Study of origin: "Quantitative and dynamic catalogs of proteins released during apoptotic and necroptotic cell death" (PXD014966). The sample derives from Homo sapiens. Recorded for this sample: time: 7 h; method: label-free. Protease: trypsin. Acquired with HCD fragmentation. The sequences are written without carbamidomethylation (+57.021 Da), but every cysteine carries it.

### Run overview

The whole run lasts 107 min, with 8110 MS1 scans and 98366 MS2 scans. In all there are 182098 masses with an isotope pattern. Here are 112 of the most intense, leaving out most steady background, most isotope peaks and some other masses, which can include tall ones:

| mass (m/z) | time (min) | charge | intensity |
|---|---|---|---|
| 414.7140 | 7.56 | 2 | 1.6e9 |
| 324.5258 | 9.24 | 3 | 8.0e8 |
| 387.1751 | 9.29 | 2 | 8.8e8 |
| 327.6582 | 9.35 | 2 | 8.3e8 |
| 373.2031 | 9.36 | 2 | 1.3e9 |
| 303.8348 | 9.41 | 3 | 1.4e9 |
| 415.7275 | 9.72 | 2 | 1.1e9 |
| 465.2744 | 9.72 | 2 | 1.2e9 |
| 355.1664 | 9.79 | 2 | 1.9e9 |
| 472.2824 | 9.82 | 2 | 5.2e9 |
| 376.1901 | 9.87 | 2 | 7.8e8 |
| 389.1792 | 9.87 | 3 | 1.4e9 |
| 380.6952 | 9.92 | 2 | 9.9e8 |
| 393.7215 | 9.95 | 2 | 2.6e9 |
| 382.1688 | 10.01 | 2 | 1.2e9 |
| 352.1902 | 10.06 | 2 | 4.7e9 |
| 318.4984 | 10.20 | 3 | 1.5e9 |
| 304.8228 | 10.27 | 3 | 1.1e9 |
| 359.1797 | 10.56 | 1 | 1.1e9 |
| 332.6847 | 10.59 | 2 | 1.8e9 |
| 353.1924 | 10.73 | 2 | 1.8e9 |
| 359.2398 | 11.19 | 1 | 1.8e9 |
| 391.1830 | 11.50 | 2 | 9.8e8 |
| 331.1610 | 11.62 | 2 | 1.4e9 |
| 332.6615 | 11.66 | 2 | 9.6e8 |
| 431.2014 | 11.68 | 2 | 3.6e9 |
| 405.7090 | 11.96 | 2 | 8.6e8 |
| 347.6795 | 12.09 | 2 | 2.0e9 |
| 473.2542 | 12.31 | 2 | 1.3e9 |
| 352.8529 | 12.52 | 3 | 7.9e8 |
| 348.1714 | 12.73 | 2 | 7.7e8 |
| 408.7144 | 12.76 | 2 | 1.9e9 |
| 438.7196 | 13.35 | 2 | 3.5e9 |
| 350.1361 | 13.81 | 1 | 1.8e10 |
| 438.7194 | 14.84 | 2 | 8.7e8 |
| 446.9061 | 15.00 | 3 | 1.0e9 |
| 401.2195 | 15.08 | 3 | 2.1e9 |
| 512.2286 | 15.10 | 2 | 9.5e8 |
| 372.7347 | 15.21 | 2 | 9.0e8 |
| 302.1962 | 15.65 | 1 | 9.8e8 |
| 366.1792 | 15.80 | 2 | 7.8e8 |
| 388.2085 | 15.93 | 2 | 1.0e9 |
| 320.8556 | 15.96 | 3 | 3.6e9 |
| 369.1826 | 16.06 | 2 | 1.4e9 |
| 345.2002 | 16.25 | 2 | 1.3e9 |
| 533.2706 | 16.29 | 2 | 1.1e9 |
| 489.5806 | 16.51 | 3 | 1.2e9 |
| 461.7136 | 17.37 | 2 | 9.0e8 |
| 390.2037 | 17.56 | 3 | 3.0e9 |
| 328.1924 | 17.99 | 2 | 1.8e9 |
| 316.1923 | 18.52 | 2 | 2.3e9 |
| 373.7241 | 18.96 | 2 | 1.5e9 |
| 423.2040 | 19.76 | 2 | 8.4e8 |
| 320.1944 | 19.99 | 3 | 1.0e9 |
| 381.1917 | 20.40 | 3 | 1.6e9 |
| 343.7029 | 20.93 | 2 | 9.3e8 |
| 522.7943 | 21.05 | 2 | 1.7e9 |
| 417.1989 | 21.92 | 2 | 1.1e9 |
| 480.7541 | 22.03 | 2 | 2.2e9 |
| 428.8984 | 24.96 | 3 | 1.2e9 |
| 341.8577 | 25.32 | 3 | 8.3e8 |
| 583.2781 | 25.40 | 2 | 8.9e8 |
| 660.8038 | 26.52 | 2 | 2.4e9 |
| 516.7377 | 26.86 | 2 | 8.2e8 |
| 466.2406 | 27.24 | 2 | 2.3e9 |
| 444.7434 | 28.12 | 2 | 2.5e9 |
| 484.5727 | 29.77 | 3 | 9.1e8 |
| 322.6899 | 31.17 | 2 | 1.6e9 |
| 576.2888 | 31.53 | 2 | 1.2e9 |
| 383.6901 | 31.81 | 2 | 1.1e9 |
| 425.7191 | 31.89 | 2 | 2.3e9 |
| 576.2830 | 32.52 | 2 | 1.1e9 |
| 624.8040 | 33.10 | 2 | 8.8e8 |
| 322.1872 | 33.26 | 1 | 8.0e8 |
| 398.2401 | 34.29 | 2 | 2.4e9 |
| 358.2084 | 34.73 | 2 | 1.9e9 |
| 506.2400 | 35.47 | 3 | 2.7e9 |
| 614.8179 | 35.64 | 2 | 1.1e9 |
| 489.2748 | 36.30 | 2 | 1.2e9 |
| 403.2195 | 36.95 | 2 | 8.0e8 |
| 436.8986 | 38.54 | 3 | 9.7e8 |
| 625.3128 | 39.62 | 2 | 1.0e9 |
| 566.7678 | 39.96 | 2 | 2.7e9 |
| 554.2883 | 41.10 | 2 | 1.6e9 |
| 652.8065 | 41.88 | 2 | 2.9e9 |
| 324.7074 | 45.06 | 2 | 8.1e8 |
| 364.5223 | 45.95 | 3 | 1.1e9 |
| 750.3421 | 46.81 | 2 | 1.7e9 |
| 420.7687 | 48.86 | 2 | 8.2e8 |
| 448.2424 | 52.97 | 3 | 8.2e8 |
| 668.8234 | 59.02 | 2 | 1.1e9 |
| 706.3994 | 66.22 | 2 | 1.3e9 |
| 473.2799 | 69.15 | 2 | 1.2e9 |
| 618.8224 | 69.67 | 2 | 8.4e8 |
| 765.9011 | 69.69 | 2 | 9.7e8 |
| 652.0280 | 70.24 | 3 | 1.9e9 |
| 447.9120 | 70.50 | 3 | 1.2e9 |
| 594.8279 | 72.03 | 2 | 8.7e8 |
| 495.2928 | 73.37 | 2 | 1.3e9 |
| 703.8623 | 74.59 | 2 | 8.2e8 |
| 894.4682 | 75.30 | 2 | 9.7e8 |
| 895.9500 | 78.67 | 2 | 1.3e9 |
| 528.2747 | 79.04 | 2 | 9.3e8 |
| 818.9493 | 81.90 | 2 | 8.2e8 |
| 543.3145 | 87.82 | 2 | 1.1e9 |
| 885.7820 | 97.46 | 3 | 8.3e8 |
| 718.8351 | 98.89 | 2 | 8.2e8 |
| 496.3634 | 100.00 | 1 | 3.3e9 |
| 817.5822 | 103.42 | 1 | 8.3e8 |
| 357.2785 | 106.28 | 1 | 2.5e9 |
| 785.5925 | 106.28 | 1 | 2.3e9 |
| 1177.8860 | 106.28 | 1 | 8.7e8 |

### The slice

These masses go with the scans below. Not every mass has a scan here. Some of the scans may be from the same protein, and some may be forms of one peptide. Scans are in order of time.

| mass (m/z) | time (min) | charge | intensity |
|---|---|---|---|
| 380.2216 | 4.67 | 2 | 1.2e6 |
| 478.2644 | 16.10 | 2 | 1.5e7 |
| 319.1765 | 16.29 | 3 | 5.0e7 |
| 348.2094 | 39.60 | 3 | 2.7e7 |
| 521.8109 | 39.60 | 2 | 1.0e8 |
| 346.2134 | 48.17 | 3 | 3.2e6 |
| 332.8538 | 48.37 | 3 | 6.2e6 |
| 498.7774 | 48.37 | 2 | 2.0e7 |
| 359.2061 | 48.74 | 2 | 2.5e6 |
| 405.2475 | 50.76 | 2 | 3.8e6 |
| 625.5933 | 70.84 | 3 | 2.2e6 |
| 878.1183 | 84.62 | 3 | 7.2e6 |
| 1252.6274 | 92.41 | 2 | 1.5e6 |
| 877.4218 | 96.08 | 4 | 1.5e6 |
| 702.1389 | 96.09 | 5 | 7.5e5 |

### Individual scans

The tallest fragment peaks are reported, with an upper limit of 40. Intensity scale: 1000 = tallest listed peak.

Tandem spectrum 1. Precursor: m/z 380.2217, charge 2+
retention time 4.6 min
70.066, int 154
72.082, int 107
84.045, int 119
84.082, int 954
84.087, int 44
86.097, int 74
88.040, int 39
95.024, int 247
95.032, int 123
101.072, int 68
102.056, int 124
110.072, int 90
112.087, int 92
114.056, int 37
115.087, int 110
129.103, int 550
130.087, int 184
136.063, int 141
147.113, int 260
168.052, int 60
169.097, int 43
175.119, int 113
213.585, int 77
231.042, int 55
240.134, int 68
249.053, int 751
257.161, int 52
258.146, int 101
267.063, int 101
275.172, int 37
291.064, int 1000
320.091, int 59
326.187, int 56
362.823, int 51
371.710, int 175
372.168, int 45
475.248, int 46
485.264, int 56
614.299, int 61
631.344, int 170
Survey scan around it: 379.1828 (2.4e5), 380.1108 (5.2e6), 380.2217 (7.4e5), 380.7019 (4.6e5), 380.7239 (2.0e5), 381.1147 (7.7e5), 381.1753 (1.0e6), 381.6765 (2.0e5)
Proposed sequence: KGVAEQK [confident, 99%]
From: DNA-dependent protein kinase catalytic subunit (PRKDC, P78527)
Peak labels: y1 = 147.113 | y2 = 275.172 | y4 = 475.248 | y6 = 631.344 | y1-18 = 129.103 | y1-17 = 130.087 | y2-18 = 257.161 | y2-17 = 258.146 | b2-17 = 169.097 | precursor-17(2+) = 371.710 | immonium V = 72.082 | immonium E-18 = 84.045 | immonium K-17 = 84.082 | immonium Q = 101.072 | immonium E = 102.056

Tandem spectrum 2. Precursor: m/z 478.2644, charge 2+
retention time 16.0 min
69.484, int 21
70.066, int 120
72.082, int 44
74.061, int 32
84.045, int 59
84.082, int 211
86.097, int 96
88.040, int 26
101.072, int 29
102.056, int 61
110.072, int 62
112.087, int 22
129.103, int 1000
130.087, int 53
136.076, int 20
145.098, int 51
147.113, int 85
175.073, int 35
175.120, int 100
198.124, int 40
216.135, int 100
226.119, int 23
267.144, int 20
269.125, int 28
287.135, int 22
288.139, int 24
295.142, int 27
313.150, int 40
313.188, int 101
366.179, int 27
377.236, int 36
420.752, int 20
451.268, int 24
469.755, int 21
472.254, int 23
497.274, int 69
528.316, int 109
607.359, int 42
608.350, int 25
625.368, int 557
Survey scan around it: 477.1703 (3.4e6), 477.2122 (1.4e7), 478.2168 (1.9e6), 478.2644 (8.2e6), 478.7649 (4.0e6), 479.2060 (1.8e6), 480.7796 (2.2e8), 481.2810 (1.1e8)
Proposed sequence: DSKPPGNLK [confident, 99%]
From: DNA-dependent protein kinase catalytic subunit (PRKDC, P78527)
Peak labels: y1 = 147.113 | y4(2+) = 216.135 | y5 = 528.316 | y6 = 625.368 | y6(2+) = 313.188 | y7(2+) = 377.236 | y8(2+) = 420.752 | y1-18 = 129.103 | y1-17 = 130.087 | b3-18 = 313.150 | a1 = 88.040 | a2 = 175.073 | precursor-17(2+) = 469.755 | internal PGN = 269.125 | internal PPGN = 366.179 | immonium P = 70.066 | immonium K-17 = 84.082 | immonium L/I = 86.097

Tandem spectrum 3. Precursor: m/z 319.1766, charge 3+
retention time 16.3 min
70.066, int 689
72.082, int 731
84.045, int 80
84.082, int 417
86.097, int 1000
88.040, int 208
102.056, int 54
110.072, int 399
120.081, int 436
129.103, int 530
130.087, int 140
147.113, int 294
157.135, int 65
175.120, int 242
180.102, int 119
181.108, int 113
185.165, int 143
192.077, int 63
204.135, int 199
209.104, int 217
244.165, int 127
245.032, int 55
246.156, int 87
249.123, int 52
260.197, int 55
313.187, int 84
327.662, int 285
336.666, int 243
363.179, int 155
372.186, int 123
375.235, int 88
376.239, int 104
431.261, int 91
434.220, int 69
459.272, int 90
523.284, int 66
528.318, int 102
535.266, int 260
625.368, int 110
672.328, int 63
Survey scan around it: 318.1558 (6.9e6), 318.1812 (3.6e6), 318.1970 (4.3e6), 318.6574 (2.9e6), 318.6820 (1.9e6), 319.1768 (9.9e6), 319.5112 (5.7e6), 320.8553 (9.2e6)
Same neutral mass as scan 2, in a different charge state and at about the same time. Recurring here: that scan's y1, y5, y6 and y6(2+).
Proposed sequence: DSKPPGNLK [fairly confident, 85%]; alternatively other [doubtful, 15%]
From: DNA-dependent protein kinase catalytic subunit (PRKDC, P78527)
Peak labels: y1 = 147.113 | y2 = 260.197 | y4 = 431.261 | y5 = 528.318 | y6 = 625.368 | y6(2+) = 313.187 | y1-18 = 129.103 | y1-17 = 130.087 | a1 = 88.040 | immonium P = 70.066 | immonium K-17 = 84.082 | immonium L/I = 86.097

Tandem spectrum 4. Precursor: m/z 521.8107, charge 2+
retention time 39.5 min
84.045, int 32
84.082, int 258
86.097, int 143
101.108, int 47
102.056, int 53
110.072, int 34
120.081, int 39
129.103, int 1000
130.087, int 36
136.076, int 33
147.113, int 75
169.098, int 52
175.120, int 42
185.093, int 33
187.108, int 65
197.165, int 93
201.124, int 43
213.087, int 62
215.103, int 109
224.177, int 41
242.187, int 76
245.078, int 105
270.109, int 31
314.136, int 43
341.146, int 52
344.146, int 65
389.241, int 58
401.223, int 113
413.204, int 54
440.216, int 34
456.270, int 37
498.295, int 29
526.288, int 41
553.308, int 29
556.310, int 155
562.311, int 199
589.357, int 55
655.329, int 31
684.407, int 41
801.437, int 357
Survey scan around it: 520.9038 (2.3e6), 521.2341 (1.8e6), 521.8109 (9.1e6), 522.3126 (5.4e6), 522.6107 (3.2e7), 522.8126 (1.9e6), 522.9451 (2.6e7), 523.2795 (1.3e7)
Proposed sequence: KIPDTVLEK [confident, 98%]
From: DNA-dependent protein kinase catalytic subunit (PRKDC, P78527)
Peak labels: y1 = 147.113 | y3 = 389.241 | y5 = 589.357 | y7 = 801.437 | y7(2+) = 401.223 | b2 = 242.187 | y1-18 = 129.103 | y1-17 = 130.087 | b2-18 = 224.177 | a1 = 101.108 | internal PDT = 314.136 | internal PDTV = 413.204 | internal PDTVL = 526.288 | internal PDTVLE = 655.329 | immonium E-18 = 84.045 | immonium K-17 = 84.082 | immonium L/I = 86.097 | immonium E = 102.056

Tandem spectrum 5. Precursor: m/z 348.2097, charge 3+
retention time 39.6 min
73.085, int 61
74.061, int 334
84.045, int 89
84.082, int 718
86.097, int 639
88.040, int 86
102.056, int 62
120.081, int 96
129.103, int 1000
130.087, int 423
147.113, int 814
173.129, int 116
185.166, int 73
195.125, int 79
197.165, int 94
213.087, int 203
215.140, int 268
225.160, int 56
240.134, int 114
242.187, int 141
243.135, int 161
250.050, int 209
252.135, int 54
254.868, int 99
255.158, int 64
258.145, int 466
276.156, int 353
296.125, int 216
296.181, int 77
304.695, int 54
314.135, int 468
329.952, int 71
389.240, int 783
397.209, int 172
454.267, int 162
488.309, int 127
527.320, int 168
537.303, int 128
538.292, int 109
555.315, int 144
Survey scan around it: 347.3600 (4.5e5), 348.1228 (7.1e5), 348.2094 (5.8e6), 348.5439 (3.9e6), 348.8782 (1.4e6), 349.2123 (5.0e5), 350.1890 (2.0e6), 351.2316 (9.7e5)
Same neutral mass as scan 4, in a different charge state and at about the same time. The peaks in common include that scan's b2, y1 and y3.
Proposed sequence: KIPDTVLEK [confident, 99%]
From: DNA-dependent protein kinase catalytic subunit (PRKDC, P78527)
Peak labels: y1 = 147.113 | y1(2+) = 74.061 | y2 = 276.156 | y3 = 389.240 | y3(2+) = 195.125 | y4 = 488.309 | b2 = 242.187 | b4 = 454.267 | b5 = 555.315 | y1-18 = 129.103 | y1-17 = 130.087 | y2-18 = 258.145 | b2-17 = 225.160 | b5-18 = 537.303 | b5-17 = 538.292 | a5 = 527.320 | internal PD = 213.087 | internal LE-28 = 215.140 | internal LE = 243.135 | internal PDT-18 = 296.125 | internal PDT = 314.135 | immonium E-18 = 84.045 | immonium K-17 = 84.082 | immonium L/I = 86.097 | immonium D = 88.040 | immonium E = 102.056

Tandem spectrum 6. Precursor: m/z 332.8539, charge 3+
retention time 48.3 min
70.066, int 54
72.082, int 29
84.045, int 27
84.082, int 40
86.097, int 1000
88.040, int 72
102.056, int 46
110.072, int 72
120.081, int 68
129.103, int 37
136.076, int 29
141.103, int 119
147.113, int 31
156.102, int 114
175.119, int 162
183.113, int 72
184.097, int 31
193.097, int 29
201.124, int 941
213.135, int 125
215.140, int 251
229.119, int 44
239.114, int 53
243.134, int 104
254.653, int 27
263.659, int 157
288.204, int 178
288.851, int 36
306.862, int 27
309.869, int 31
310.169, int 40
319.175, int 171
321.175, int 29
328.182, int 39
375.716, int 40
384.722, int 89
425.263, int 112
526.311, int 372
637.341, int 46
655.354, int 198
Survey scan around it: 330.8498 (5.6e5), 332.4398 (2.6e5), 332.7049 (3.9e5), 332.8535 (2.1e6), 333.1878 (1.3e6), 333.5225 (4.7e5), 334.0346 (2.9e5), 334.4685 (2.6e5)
Proposed sequence: DILETHLR [confident, 99%]
From: DNA-dependent protein kinase catalytic subunit (PRKDC, P78527)
Peak labels: y1 = 175.119 | y2 = 288.204 | y3 = 425.263 | y3(2+) = 213.135 | y4 = 526.311 | y4(2+) = 263.659 | y5 = 655.354 | y5(2+) = 328.182 | y6(2+) = 384.722 | b2 = 229.119 | y4-18(2+) = 254.653 | y5-18 = 637.341 | y5-18(2+) = 319.175 | y6-18(2+) = 375.716 | a1 = 88.040 | a2 = 201.124 | internal LE-28 = 215.140 | internal TH = 239.114 | internal LE = 243.134 | immonium E-18 = 84.045 | immonium L/I = 86.097 | immonium E = 102.056 | immonium H = 110.072

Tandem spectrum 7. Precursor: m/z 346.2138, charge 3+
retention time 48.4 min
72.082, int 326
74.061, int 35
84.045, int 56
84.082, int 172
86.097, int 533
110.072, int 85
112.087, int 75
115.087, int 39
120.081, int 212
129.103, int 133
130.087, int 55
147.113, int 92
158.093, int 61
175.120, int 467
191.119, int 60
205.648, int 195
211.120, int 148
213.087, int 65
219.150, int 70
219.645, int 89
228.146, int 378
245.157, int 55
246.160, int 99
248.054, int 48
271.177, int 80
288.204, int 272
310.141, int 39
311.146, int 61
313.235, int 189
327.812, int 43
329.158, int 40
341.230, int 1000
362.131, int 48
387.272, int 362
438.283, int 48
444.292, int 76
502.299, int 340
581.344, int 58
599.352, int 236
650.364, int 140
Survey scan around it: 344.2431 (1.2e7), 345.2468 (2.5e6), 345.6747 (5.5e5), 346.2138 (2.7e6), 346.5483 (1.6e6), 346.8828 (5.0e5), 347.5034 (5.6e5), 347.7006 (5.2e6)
Proposed sequence: ARLPPDVLR [confident, 99%]
From: DNA-dependent protein kinase catalytic subunit (PRKDC, P78527)
Peak labels: y1 = 175.120 | y2 = 288.204 | y3 = 387.272 | y4 = 502.299 | y5 = 599.352 | b2 = 228.146 | b3 = 341.230 | b4 = 438.283 | b4(2+) = 219.645 | b6 = 650.364 | y1-17 = 158.093 | y2-17 = 271.177 | y5-18 = 581.344 | b2-17 = 211.120 | a3 = 313.235 | internal PD = 213.087 | internal PPD = 310.141 | immonium V = 72.082 | immonium L/I = 86.097 | immonium R-17 = 112.087

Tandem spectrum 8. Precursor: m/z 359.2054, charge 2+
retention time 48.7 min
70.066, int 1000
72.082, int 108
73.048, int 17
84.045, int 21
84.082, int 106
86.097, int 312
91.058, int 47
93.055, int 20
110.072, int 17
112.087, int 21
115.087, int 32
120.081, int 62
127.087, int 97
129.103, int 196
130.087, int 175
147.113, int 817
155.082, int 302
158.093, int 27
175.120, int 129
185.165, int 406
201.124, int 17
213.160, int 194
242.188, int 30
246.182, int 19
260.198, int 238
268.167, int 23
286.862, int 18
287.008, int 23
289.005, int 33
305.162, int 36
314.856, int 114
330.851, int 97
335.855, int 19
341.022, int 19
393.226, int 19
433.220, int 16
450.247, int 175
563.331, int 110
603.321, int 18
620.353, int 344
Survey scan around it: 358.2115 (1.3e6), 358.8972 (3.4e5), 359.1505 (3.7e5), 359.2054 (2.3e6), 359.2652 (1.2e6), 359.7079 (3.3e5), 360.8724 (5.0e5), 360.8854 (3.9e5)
Proposed sequence: PGLGAFR [confident, 99%]
From: DNA-dependent protein kinase catalytic subunit (PRKDC, P78527)
Peak labels: y1 = 175.120 | y3 = 393.226 | y4 = 450.247 | y5 = 563.331 | y6 = 620.353 | b2 = 155.082 | b3 = 268.167 | y1-17 = 158.093 | y2-17 = 305.162 | y4-17 = 433.220 | y6-17 = 603.321 | a2 = 127.087 | immonium P = 70.066 | immonium L/I = 86.097 | immonium R-17 = 112.087 | immonium F = 120.081

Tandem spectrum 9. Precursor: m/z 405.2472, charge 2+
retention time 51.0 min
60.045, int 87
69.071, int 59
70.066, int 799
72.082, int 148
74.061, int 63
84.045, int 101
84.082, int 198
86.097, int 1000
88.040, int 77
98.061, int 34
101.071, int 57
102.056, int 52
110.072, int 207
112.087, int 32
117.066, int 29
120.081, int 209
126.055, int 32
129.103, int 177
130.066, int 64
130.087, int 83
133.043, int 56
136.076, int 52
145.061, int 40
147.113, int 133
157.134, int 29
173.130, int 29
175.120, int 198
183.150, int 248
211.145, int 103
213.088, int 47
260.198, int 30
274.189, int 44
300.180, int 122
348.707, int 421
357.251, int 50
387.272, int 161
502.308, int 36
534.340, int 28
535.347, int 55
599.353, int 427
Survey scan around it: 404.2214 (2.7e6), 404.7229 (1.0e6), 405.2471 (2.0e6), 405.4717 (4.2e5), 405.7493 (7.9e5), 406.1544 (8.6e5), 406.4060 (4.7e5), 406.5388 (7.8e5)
Compared with scan 7, the neutral mass is about 227.14 Da lighter. Recurring here: that scan's y1, y3 and y5. Moved by the same mass: scan 7's b4 to 211.145 (b2 here).
Proposed sequence: LPPDVLR [confident, 98%]
From: DNA-dependent protein kinase catalytic subunit (PRKDC, P78527)
Peak labels: y1 = 175.120 | y3 = 387.272 | y5 = 599.353 | y5(2+) = 300.180 | y6(2+) = 348.707 | b2 = 211.145 | a2 = 183.150 | internal PD = 213.088 | immonium P = 70.066 | immonium V = 72.082 | immonium L/I = 86.097 | immonium D = 88.040 | immonium R-17 = 112.087

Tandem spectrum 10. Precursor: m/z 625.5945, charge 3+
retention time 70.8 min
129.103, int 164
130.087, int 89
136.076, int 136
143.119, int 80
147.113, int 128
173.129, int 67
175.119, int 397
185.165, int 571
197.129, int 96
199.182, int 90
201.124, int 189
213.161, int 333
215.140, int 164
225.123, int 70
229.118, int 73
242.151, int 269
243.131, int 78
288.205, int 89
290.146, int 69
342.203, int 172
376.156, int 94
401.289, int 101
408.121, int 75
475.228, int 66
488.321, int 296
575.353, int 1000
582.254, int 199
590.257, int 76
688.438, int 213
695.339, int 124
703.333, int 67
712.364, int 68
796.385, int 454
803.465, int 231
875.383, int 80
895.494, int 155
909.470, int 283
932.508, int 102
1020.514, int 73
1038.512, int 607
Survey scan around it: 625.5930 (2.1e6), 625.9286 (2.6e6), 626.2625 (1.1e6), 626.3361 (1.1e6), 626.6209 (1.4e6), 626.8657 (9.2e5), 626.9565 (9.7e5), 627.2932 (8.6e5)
Proposed sequence: M[Oxidation]EVQEQEEDISSLIR, carrying an iron(III) ion in place of three protons (+52.911 Da) at an undetermined site [fairly confident, 90%]
From: DNA-dependent protein kinase catalytic subunit (PRKDC, P78527)
Peak labels: y1 = 175.119 | y2 = 288.205 | y3 = 401.289 | y4 = 488.321 | y5 = 575.353 | y6 = 688.438 | y7 = 803.465 | y8 = 932.508 | b3 = 376.156

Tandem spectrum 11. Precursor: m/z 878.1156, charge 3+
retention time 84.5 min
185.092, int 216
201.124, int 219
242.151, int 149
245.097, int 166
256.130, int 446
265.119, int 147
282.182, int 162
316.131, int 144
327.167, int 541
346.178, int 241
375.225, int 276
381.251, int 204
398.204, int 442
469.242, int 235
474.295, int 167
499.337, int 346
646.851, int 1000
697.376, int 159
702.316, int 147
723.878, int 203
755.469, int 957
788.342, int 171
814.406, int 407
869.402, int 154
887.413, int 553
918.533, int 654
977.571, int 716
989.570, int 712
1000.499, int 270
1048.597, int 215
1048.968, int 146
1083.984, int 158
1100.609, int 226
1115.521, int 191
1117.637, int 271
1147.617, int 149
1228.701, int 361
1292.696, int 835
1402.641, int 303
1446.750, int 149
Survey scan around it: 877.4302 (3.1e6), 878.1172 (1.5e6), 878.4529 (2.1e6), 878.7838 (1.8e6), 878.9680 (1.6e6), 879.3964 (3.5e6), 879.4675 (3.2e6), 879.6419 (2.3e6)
Proposed sequence: KEEENASVIDSAELQAYPALVVEK [fairly confident, 90%]
From: DNA-dependent protein kinase catalytic subunit (PRKDC, P78527)
Peak labels: y3 = 375.225 | y4 = 474.295 | y7 = 755.469 | y8 = 918.533 | y9 = 989.570 | y10 = 1117.637 | b7 = 788.342 | b8 = 887.413 | b9 = 1000.499 | b10 = 1115.521 | b13 = 1402.641 | y10-17 = 1100.609 | b3-18(2+) = 185.092 | b8-18 = 869.402 | internal PAL = 282.182 | internal PALV = 381.251

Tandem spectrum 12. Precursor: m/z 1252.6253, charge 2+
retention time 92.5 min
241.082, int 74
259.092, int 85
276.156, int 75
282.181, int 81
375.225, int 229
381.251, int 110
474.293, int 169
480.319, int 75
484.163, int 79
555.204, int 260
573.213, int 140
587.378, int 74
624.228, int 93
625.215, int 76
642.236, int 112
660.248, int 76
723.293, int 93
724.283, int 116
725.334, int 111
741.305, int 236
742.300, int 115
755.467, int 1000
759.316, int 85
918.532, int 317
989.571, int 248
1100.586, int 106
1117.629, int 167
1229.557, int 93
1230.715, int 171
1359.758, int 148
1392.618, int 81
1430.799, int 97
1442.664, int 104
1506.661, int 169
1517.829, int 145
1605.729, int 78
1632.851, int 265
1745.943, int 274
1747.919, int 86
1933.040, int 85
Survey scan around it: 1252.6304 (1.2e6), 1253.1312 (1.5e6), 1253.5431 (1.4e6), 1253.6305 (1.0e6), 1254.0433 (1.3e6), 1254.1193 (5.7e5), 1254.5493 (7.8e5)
Compared with scan 11, this peptide measures about 128.09 Da lighter. The peaks in common include that scan's y3, y4, y7, y8, y9 and y10. Moved by the same mass: scan 11's b7 to 660.248 (b6 here), b8 to 759.316 (b7 here).
Proposed sequence: EEENASVIDSAELQAYPALVVEK [confident, 99%]
From: DNA-dependent protein kinase catalytic subunit (PRKDC, P78527)
Peak labels: y2 = 276.156 | y3 = 375.225 | y4 = 474.293 | y5 = 587.378 | y7 = 755.467 | y8 = 918.532 | y9 = 989.571 | y10 = 1117.629 | y11 = 1230.715 | y12 = 1359.758 | y13 = 1430.799 | y14 = 1517.829 | y15 = 1632.851 | y16 = 1745.943 | b2 = 259.092 | b5 = 573.213 | b6 = 660.248 | b7 = 759.316 | b2-18 = 241.082 | b5-18 = 555.204 | b6-18 = 642.236 | b7-18 = 741.305 | internal PAL = 282.181 | internal PALV = 381.251 | internal PALVV = 480.319

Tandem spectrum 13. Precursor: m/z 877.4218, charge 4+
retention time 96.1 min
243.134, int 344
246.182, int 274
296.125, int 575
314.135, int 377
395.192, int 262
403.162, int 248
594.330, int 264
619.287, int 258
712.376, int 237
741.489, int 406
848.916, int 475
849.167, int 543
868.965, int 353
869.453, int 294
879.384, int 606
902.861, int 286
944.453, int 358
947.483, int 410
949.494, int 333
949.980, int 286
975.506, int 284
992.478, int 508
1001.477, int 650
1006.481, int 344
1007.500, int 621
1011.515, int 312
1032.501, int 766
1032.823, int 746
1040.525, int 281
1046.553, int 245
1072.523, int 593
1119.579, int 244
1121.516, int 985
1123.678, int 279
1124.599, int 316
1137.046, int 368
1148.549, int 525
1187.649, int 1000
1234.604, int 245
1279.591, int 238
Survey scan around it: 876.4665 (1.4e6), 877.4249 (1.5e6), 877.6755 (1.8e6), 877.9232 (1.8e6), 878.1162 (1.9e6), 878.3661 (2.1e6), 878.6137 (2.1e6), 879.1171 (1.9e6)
Proposed sequence: DPTVHDDVLELEMDELNRHECM[Oxidation]APLTALVK [fairly confident, 90%]
From: DNA-dependent protein kinase catalytic subunit (PRKDC, P78527)
Peak labels: y2 = 246.182 | y7 = 741.489 | y10 = 1119.579 | y16(2+) = 949.494 | y18(2+) = 1072.523 | y19(2+) = 1137.046 | b3 = 314.135 | b8 = 879.384 | b9 = 992.478 | b10 = 1121.516 | b11 = 1234.604 | y18-64(2+) = 1040.525 | b3-18 = 296.125 | b4-18 = 395.192

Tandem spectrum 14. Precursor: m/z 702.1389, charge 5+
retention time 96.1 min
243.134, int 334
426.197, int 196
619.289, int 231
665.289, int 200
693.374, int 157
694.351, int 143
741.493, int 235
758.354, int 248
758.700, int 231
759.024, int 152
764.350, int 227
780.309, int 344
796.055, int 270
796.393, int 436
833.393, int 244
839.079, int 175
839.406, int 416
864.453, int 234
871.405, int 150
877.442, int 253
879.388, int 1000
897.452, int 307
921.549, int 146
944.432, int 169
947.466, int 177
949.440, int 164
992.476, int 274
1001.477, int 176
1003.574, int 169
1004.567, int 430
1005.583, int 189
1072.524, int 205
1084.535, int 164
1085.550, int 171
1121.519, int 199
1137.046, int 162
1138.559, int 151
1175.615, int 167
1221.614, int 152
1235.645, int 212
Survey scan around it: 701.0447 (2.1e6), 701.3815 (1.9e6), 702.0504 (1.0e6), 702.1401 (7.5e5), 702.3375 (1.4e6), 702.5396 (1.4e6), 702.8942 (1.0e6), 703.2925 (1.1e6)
The same neutral mass as scan 13, at another charge and at about the same time. Shared peaks include that scan's b8, b9, b10, y7, y18(2+) and y19(2+).
Proposed sequence: DPTVHDDVLELEMDELNRHECM[Oxidation]APLTALVK [leaning, 70%]; alternatively DPTVHDDVLELEM[Oxidation]DELNRHECMAPLTALVK [doubtful, 20%]
Too few site-determining ions to place the modification firmly.
From: DNA-dependent protein kinase catalytic subunit (PRKDC, P78527)
Peak labels (top candidate): y7 = 741.493 | y18(2+) = 1072.524 | y19(2+) = 1137.046 | y19(3+) = 758.354 | y20(3+) = 796.055 | y21(3+) = 839.079 | b6 = 665.289 | b7 = 780.309 | b8 = 879.388 | b9 = 992.476 | b10 = 1121.519 | y20(3+) isotope = 796.393 | y21(3+) isotope = 839.406

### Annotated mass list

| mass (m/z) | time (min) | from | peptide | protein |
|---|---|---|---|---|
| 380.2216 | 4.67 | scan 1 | KGVAEQK | PRKDC |
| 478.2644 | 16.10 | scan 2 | DSKPPGNLK | PRKDC |
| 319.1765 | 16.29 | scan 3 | DSKPPGNLK | PRKDC |
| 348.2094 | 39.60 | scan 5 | KIPDTVLEK | PRKDC |
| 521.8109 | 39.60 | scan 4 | KIPDTVLEK | PRKDC |
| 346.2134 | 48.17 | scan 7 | ARLPPDVLR | PRKDC |
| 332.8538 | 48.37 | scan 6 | DILETHLR | PRKDC |
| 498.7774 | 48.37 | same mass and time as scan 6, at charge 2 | DILETHLR | PRKDC |
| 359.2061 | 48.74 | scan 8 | PGLGAFR | PRKDC |
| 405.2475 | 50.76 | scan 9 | LPPDVLR | PRKDC |
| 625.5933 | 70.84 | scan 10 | M[Oxidation]EVQEQEEDISSLIR with an iron(III) ion in place of three protons (+52.911 Da) (unlocalised) | PRKDC |
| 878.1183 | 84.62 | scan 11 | KEEENASVIDSAELQAYPALVVEK | PRKDC |
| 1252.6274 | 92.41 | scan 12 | EEENASVIDSAELQAYPALVVEK | PRKDC |
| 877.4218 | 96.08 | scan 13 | DPTVHDDVLELEMDELNRHECM[Oxidation]APLTALVK | PRKDC |
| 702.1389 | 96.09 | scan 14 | DPTVHDDVLELEMDELNRHECM[Oxidation]APLTALVK (site uncertain) | PRKDC |

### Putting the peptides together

- Scans 1, 2, 3, 4, 5, 6, 7, 8, 9, 10, 11, 12, 13 and 14: 11 peptides of DNA-dependent protein kinase catalytic subunit (PRKDC, P78527). These scans cover residues 165-173, 1413-1420, 2073-2102, 2746-2752, 2914-2922, 3218-3232, 3426-3449, 3623-3629 and 3673-3681 of its 4128 residues.